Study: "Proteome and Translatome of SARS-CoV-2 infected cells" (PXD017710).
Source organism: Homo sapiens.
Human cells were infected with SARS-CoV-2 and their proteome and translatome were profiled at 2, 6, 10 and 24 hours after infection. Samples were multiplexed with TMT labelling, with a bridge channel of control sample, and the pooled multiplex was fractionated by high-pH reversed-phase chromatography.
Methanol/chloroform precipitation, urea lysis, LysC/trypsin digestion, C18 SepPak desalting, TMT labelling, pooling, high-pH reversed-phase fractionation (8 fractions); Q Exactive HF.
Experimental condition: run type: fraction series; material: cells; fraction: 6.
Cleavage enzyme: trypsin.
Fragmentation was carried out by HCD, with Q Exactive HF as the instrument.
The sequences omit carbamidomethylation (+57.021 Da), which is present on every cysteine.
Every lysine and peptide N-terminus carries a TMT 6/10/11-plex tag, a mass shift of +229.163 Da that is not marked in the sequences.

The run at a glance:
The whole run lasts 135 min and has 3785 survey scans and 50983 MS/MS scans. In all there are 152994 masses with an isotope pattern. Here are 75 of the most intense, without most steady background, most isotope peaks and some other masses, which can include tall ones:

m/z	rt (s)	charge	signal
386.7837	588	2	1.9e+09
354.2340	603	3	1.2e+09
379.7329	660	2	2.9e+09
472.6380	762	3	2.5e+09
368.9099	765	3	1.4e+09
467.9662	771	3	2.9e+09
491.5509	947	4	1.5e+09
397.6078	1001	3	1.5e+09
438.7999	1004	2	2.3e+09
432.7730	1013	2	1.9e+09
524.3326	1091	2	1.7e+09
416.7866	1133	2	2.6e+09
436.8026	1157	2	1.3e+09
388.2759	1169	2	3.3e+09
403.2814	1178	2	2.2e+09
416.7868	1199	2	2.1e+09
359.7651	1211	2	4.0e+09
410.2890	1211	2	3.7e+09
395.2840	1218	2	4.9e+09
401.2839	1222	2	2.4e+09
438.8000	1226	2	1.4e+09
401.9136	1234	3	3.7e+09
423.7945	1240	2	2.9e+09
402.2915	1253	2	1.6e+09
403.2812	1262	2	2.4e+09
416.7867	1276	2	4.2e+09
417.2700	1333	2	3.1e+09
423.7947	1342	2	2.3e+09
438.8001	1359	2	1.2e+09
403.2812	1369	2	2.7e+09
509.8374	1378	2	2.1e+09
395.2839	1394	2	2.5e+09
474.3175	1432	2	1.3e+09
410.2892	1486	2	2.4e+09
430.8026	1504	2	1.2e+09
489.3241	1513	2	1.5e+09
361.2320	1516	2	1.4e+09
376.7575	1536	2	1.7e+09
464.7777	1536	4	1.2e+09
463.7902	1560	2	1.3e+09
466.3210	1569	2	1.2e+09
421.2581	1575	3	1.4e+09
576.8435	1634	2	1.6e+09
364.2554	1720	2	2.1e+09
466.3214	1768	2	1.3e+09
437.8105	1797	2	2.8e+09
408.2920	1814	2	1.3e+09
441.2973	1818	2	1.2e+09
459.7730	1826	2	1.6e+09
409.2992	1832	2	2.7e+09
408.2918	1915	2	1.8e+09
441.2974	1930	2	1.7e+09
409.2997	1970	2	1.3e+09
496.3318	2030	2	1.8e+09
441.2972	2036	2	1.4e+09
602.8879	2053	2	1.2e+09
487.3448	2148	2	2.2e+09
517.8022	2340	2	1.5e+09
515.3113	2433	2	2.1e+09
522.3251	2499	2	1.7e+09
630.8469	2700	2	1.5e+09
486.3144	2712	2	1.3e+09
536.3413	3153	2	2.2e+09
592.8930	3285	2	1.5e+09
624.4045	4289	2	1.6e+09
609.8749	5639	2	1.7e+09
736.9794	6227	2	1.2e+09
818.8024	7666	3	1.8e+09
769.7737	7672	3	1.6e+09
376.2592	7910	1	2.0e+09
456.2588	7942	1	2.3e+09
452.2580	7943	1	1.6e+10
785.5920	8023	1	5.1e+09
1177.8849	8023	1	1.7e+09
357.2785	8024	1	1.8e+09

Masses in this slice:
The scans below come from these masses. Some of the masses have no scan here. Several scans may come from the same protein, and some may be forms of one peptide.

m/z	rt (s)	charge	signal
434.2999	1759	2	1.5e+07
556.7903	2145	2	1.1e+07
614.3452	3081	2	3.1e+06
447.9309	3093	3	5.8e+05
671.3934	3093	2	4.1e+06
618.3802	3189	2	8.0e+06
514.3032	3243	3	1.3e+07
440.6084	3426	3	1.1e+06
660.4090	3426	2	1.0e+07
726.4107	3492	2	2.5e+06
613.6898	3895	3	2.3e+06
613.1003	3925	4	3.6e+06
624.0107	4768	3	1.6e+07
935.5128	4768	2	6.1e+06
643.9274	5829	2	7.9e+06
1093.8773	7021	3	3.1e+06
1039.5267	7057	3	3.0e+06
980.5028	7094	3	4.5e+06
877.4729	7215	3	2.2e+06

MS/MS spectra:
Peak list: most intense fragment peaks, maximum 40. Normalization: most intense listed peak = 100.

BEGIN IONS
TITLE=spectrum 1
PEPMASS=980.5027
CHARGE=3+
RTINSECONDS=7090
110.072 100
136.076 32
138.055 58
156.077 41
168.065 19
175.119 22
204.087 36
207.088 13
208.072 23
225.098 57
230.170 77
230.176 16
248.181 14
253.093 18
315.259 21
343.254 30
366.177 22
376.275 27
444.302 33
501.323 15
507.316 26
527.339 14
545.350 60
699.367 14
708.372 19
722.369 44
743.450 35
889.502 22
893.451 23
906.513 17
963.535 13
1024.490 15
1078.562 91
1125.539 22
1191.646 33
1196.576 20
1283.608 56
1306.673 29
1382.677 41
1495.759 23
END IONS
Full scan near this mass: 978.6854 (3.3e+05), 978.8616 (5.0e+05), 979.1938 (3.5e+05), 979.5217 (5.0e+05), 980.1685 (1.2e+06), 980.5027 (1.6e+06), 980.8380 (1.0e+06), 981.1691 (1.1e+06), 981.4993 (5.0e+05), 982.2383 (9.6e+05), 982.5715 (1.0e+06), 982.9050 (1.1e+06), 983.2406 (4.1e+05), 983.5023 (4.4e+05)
Annotated peaks: no assignments
Rank 1: none found

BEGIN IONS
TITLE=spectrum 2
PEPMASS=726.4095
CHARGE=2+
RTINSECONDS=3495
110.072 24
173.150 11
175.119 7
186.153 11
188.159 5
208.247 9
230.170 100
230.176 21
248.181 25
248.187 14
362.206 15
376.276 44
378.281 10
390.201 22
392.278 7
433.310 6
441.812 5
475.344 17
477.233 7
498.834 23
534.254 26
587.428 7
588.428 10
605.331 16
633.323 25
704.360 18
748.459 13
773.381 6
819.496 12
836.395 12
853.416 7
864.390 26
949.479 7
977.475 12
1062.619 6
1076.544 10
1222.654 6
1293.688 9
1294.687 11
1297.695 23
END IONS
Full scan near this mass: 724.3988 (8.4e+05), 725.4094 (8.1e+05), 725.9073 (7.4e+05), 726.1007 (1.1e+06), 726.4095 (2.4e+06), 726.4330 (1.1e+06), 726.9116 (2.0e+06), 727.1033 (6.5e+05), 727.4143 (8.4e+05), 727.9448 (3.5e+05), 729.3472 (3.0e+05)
Annotated peaks:
cleaved tag: 230.170
a1+: 362.206
y1+: 376.276
b1+: 390.201
y2+: 475.344
b2+: 477.233
b3+: 534.254
y3+: 588.428
a4+: 605.331
b4+: 633.323
b5+: 704.360
y4+: 748.459
y5+: 819.496
a6+: 836.395
b6+: 864.390
a7+: 949.479
b7+: 977.475
y8+: 1062.619
b8+: 1076.544
Rank 1: CSGVACLVK (prob. 0.99)

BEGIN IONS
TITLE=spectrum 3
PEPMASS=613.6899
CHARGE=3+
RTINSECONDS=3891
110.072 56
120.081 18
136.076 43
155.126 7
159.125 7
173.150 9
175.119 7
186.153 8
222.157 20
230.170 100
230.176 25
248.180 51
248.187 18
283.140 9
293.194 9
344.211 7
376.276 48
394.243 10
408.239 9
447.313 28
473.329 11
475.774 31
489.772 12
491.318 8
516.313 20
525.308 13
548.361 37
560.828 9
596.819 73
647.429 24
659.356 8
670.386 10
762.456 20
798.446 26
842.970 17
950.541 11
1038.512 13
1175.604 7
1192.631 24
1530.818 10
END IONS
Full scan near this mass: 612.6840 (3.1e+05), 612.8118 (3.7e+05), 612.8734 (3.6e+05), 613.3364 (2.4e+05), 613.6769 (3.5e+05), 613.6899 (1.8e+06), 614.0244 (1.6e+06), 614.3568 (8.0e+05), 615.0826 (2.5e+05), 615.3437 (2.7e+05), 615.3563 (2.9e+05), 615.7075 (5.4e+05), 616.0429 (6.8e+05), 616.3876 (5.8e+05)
Annotated peaks:
imm F: 120.081
imm Y: 136.076
cleaved tag: 230.170
PGQ internal: 283.140
b4++: 344.211
y1+: 376.276
b5++: 408.239
y2+: 447.313
b6++: 489.772
b2-NH3+: 516.313
y3+: 548.361
b8++: 596.819
y4+: 647.429
b4-NH3+: 670.386
y5+: 762.456
b5-NH3+: 798.446
b8-NH3+: 1175.604
b8+: 1192.631
Rank 1: FRPGQYVDVTAK (prob. 0.99)

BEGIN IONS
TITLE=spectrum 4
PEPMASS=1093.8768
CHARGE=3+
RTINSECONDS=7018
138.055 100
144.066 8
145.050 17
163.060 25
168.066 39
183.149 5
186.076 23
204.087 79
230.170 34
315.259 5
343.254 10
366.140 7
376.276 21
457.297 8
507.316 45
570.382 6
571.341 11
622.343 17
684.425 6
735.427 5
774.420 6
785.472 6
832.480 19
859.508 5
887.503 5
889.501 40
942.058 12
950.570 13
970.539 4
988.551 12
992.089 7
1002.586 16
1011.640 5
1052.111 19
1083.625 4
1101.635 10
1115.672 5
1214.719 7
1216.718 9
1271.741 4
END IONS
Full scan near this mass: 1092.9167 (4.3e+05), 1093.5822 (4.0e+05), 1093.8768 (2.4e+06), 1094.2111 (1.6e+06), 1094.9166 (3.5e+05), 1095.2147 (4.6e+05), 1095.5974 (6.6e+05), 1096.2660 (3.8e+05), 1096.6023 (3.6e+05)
Annotated peaks:
oxonium HexNAc fragment: 138.055
oxonium HexNAc fragment: 144.066
oxonium HexNAc-2H2O: 168.066
oxonium HexNAc-H2O: 186.076
oxonium HexNAc: 204.087
cleaved tag: 230.170
a1+: 315.259
b1+: 343.254
oxonium HexHexNAc: 366.140
y1+: 376.276
b2+: 457.297
y2+: 507.316
b3+: 571.341
y3+: 622.343
b4+: 684.425
y4+: 735.427
b5+: 785.472
y5+: 832.480
y6+: 889.501
Y0++: 950.570
y7+: 1002.586
b7+: 1011.640
Y1++: 1052.111
y8+: 1115.672
y9+: 1216.718
Rank 1: LNN[+1378.4757]ITIIGPLDMK picked at isotope +1 (prob. 0.90)

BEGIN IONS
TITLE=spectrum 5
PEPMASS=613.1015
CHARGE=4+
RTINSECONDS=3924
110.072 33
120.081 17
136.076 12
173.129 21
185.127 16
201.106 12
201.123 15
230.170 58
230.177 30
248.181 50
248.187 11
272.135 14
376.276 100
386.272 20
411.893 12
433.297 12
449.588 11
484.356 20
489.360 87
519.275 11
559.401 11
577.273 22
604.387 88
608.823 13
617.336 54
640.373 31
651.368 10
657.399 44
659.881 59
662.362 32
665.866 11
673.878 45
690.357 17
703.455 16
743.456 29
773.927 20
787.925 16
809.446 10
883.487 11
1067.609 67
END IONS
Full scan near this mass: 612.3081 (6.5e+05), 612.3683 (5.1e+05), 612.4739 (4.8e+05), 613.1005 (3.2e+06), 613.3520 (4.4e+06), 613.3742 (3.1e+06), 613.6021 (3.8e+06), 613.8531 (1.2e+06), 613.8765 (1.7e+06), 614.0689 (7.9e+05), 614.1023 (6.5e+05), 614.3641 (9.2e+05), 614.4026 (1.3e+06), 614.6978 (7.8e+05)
Annotated peaks:
TV-CO internal: 173.129
TV internal: 201.123
cleaved tag: 230.170
RD internal: 272.135
y1+: 376.276
b1+: 386.272
b9+++: 411.893
b10+++: 449.588
y2+: 489.360
PPNGPN internal: 577.273
y3+: 604.387
b9-NH3++: 608.823
b9++: 617.336
b3-NH3+: 640.373
b3+: 657.399
b10++: 673.878
y4+: 703.455
b12++: 787.925
Rank 1: RRDPPNGPNLPMATVDIK (prob. 0.99)

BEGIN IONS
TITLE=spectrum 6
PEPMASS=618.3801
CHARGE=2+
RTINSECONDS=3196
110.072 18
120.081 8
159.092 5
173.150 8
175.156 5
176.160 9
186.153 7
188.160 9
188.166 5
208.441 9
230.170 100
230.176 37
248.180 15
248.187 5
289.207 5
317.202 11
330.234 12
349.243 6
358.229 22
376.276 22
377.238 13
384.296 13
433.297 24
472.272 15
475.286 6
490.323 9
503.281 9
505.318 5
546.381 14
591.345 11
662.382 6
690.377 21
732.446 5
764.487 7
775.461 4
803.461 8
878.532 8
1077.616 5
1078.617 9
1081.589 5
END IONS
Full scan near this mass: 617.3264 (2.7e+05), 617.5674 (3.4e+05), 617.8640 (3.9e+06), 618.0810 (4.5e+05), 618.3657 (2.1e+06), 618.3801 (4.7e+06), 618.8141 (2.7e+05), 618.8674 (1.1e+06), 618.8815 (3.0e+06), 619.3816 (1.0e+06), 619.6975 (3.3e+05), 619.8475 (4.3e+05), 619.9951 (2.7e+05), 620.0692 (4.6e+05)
Annotated peaks:
imm F: 120.081
cleaved tag: 230.170
a1+: 330.234
b1+: 358.229
y1+: 376.276
y2+: 433.297
b2+: 472.272
y3+: 546.381
a3+: 591.345
a4+: 662.382
b4+: 690.377
y5+: 764.487
a5+: 775.461
b5+: 803.461
y6+: 878.532
Rank 1: QNFALGK (prob. 0.98)

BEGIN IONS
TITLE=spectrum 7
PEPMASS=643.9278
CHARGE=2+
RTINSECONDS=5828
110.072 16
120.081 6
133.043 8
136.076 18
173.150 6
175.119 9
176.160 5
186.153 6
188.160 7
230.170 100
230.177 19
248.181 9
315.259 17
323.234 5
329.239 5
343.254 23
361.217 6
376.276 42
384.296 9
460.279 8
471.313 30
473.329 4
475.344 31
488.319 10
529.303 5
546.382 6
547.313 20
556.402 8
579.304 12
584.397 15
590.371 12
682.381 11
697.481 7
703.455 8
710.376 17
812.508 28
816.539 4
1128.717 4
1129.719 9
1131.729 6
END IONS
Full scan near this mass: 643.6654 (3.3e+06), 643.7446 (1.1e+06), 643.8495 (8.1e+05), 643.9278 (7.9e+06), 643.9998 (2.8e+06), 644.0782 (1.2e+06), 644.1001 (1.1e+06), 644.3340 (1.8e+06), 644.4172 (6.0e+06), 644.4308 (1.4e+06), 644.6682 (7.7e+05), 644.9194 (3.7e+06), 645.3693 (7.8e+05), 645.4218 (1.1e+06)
Annotated peaks:
cleaved tag: 230.170
a1+: 315.259
b1+: 343.254
y1+: 376.276
b2+: 471.313
y2+: 475.344
a3+: 556.402
b3+: 584.397
y3+: 590.371
b4+: 697.481
y4+: 703.455
b5+: 812.508
y5+: 816.539
Rank 1: LQLLDVK (prob. 0.99)

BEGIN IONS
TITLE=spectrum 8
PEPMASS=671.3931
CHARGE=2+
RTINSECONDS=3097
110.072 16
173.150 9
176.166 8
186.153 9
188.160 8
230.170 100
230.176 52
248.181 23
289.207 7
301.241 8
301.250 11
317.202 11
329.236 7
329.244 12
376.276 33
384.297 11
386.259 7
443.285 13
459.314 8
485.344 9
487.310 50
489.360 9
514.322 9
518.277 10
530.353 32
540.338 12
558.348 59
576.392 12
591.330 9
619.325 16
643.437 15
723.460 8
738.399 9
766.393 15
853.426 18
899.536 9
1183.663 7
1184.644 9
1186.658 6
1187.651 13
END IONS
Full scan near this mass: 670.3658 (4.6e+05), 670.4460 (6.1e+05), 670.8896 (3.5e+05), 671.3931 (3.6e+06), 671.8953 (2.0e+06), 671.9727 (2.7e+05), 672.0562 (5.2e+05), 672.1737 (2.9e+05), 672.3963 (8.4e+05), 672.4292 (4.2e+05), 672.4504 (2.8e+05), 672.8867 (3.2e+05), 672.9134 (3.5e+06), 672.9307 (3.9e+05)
Annotated peaks:
cleaved tag: 230.170
a1+: 289.207
b1+: 317.202
y1+: 376.276
y2+: 489.360
b3+: 518.277
y3+: 576.392
a4+: 591.330
b4+: 619.325
y4+: 723.460
a5+: 738.399
b5+: 766.393
b6+: 853.426
Rank 1: SSNTFSIK (prob. 0.99)

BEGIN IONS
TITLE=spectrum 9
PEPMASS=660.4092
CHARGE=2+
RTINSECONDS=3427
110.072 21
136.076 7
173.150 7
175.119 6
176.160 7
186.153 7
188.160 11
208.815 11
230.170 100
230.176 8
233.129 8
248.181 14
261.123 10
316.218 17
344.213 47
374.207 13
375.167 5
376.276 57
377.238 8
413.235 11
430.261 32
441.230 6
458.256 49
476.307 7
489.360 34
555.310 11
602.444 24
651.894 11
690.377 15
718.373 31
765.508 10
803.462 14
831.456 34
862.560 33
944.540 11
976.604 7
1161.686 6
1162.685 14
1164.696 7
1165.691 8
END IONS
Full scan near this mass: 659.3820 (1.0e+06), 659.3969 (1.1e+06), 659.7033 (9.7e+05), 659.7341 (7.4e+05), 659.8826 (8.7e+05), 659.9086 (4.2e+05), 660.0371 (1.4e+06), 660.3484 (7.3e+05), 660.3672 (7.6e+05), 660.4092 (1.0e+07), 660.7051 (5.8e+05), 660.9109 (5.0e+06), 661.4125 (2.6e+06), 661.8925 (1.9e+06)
Annotated peaks:
imm Y: 136.076
cleaved tag: 230.170
PY-CO internal: 233.129
PY internal: 261.123
a1+: 316.218
b1+: 344.213
PYL internal: 374.207
NPY internal: 375.167
y1+: 376.276
a2+: 430.261
b2-NH3+: 441.230
b2+: 458.256
y2+: 489.360
b3+: 555.310
y3+: 602.444
parent-NH3++: 651.894
a4+: 690.377
b4+: 718.373
y4+: 765.508
a5+: 803.462
b5+: 831.456
y5+: 862.560
b6+: 944.540
y6+: 976.604
Rank 1: NNPYLIK (prob. 0.99)

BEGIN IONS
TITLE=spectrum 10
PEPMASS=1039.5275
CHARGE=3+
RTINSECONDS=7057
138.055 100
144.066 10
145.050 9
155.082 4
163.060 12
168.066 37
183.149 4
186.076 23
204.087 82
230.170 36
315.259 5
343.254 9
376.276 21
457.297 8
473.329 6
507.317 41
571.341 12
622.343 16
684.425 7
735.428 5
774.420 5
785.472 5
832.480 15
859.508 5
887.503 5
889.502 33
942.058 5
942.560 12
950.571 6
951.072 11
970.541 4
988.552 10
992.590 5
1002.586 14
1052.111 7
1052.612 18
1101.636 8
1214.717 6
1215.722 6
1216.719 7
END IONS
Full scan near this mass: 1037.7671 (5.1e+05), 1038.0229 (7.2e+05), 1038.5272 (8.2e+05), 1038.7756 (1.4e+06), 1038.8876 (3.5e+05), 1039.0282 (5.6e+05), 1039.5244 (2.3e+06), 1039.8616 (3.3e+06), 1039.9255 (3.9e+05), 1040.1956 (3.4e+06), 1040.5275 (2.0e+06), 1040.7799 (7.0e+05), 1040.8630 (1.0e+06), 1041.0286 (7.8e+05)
Annotated peaks:
oxonium HexNAc fragment: 138.055
oxonium HexNAc fragment: 144.066
GP internal: 155.082
oxonium HexNAc-2H2O: 168.066
oxonium HexNAc-H2O: 186.076
oxonium HexNAc: 204.087
cleaved tag: 230.170
a1+: 315.259
b1+: 343.254
y1+: 376.276
b2+: 457.297
y2+: 507.317
b3+: 571.341
y3+: 622.343
b4+: 684.425
y4+: 735.428
b5+: 785.472
y5+: 832.480
y6+: 889.502
Y0++: 950.571
Y0++ isotope: 951.072
y7+: 1002.586
Y1++: 1052.111
y9+: 1216.719
Rank 1: LNN[+1216.4229]ITIIGPLDMK (prob. 0.90)

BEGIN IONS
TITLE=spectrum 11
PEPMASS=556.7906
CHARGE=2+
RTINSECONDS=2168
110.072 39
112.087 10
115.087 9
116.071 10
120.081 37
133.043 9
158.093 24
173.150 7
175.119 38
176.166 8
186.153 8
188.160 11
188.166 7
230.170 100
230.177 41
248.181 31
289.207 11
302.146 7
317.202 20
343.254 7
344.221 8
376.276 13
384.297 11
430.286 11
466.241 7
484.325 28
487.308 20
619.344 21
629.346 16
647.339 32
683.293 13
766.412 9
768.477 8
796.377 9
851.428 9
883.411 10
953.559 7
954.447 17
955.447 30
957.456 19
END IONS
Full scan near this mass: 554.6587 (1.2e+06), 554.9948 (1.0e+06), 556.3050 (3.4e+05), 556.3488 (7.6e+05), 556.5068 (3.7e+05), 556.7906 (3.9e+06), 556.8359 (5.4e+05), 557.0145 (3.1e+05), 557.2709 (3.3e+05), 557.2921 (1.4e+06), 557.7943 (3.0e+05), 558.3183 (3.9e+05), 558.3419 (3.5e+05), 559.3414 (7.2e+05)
Annotated peaks:
imm R-NH3: 112.087
imm F: 120.081
imm C(cam): 133.043
y1-NH3+: 158.093
y1+: 175.119
cleaved tag: 230.170
a1+: 289.207
y3-NH3+: 302.146
b1+: 317.202
b2+: 430.286
y4+: 466.241
b3+: 487.308
a4+: 619.344
b4+: 647.339
y6+: 683.293
y7+: 796.377
b6+: 851.428
Rank 1: SIGCFGSR (prob. 0.99)

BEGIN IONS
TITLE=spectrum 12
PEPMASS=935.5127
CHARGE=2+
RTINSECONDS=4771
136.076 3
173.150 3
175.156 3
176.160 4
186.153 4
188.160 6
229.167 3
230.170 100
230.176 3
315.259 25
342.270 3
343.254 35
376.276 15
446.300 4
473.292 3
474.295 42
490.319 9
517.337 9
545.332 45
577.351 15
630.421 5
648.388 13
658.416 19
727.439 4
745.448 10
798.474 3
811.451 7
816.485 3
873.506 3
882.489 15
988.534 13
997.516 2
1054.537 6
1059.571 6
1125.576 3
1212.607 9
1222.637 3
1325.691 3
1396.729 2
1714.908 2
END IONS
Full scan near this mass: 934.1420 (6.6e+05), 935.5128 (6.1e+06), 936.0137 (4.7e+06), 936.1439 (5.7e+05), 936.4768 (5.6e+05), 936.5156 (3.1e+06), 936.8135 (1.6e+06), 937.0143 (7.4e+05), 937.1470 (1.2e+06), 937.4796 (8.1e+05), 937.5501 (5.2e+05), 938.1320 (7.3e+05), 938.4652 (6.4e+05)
Annotated peaks:
imm Y: 136.076
cleaved tag: 230.170
a1+: 315.259
b1+: 343.254
y1+: 376.276
a2+: 446.300
y2-NH3+: 473.292
b2+: 474.295
y2+: 490.319
a3+: 517.337
b3+: 545.332
y3+: 577.351
a4+: 630.421
y4+: 648.388
b4+: 658.416
b5-H2O+: 727.439
b5+: 745.448
b6-H2O+: 798.474
y5+: 811.451
b6+: 816.485
b7+: 873.506
y6+: 882.489
b8+: 988.534
y7+: 997.516
y8+: 1054.537
b9+: 1059.571
y9+: 1125.576
y10+: 1212.607
b10+: 1222.637
y11+: 1325.691
y12+: 1396.729
Rank 1: IMAISAGDAYASNK (prob. 0.99)

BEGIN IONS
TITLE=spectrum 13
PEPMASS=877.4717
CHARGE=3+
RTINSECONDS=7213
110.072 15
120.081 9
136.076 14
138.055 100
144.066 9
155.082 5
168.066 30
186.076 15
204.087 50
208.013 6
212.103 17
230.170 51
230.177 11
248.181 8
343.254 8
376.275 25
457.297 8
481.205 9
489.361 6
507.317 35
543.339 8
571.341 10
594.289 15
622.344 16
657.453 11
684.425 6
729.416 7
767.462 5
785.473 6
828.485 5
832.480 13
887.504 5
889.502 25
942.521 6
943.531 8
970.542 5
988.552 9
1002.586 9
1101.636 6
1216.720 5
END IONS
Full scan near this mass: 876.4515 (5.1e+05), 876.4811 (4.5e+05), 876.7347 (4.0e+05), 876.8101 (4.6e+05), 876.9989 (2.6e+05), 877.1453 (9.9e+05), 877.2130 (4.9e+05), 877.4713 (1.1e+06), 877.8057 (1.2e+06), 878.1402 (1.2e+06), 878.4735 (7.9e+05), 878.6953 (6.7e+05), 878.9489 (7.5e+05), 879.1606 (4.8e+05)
Annotated peaks: no assignments
Rank 1: unknown

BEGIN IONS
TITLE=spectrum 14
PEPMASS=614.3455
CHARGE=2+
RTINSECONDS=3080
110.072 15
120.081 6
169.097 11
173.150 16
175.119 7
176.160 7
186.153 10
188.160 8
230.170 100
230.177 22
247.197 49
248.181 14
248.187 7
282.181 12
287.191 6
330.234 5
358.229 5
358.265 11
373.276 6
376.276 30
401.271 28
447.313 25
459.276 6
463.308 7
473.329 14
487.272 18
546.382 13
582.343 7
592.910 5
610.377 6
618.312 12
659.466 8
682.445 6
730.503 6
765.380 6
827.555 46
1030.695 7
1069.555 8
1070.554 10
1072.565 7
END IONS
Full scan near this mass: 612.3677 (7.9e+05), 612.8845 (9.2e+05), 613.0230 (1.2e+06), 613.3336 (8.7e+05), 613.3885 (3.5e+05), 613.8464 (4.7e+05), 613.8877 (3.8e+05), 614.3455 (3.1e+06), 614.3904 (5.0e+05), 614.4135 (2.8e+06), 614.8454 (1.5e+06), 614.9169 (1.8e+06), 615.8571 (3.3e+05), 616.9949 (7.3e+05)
Annotated peaks:
imm F: 120.081
cleaved tag: 230.170
b1+: 287.191
a2+: 330.234
b2+: 358.229
y1-H2O+: 358.265
y1+: 376.276
a3+: 459.276
y2+: 463.308
b3+: 487.272
y3+: 610.377
b4+: 618.312
b5+: 765.380
Rank 1: GAEMFSK (prob. 0.99)

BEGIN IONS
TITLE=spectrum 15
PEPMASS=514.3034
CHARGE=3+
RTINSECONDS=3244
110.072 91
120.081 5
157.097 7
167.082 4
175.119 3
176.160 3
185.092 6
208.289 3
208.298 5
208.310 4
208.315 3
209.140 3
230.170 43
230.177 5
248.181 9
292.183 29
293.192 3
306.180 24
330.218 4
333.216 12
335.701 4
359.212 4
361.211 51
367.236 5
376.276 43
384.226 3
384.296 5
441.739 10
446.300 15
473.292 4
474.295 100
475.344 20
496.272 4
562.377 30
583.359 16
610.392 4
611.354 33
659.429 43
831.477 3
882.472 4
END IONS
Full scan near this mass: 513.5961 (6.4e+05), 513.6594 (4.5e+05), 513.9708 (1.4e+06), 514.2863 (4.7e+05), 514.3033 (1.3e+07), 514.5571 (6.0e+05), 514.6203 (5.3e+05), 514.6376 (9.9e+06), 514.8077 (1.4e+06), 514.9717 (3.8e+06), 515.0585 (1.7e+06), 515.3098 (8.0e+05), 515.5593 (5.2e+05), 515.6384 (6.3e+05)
Annotated peaks:
imm H: 110.072
VG internal: 157.097
PS-H2O internal: 167.082
PS internal: 185.092
cleaved tag: 230.170
b3++: 306.180
y4++: 330.218
a1+: 333.216
b1+: 361.211
y1+: 376.276
b5++: 384.226
b6++: 441.739
a2+: 446.300
b2+: 474.295
y2+: 475.344
y3+: 562.377
a3+: 583.359
b3+: 611.354
y4+: 659.429
y6+: 831.477
b6+: 882.472
Rank 1: MLHVGDPSVK (prob. 0.99)

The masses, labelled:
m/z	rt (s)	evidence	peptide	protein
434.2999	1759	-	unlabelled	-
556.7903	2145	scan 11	SIGCFGSR	PKP2
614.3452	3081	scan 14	GAEMFSK	APPL2
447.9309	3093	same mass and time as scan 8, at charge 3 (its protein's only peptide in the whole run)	SSNTFSIK	DDX49 (rests on one peptide)
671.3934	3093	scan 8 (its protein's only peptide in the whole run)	SSNTFSIK	DDX49 (rests on one peptide)
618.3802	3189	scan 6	QNFALGK	APPL2
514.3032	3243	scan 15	MLHVGDPSVK	PKP2
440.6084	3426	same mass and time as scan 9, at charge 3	NNPYLIK	VAC14
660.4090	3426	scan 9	NNPYLIK	VAC14
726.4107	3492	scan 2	CSGVACLVK	WASL
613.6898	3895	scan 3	FRPGQYVDVTAK	MRPL3
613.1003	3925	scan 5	RRDPPNGPNLPMATVDIK	WASL
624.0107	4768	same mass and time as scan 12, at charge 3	IMAISAGDAYASNK	PKP2
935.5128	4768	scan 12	IMAISAGDAYASNK	PKP2
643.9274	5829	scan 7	LQLLDVK	VAC14
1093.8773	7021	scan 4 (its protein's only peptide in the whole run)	LNN[+1378.4757]ITIIGPLDMK picked at isotope +1	TMEM106B (rests on one peptide)
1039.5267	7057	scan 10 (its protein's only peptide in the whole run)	LNN[+1216.4229]ITIIGPLDMK	TMEM106B (rests on one peptide)
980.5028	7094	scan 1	unlabelled	-
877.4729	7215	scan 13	unlabelled	-

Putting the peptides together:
- Scans 2 and 5: 2 peptides of Actin nucleation-promoting factor WASL (WASL, O00401). These scans cover residues 61-69 and 148-165 of its 505 residues.
- Scans 6 and 14: 2 peptides of DCC-interacting protein 13-beta (APPL2, Q8NEU8). These scans cover residues 71-77 and 214-220 of its 664 residues.
- Scans 7 and 9: 2 peptides of Protein VAC14 homolog (VAC14, Q08AM6). These scans cover residues 682-695 of its 782 residues.
- Scans 11, 12 and 15: 3 peptides of Plakophilin-2 (PKP2, Q99959). These scans cover residues 644-651, 737-746 and 822-835 of its 881 residues.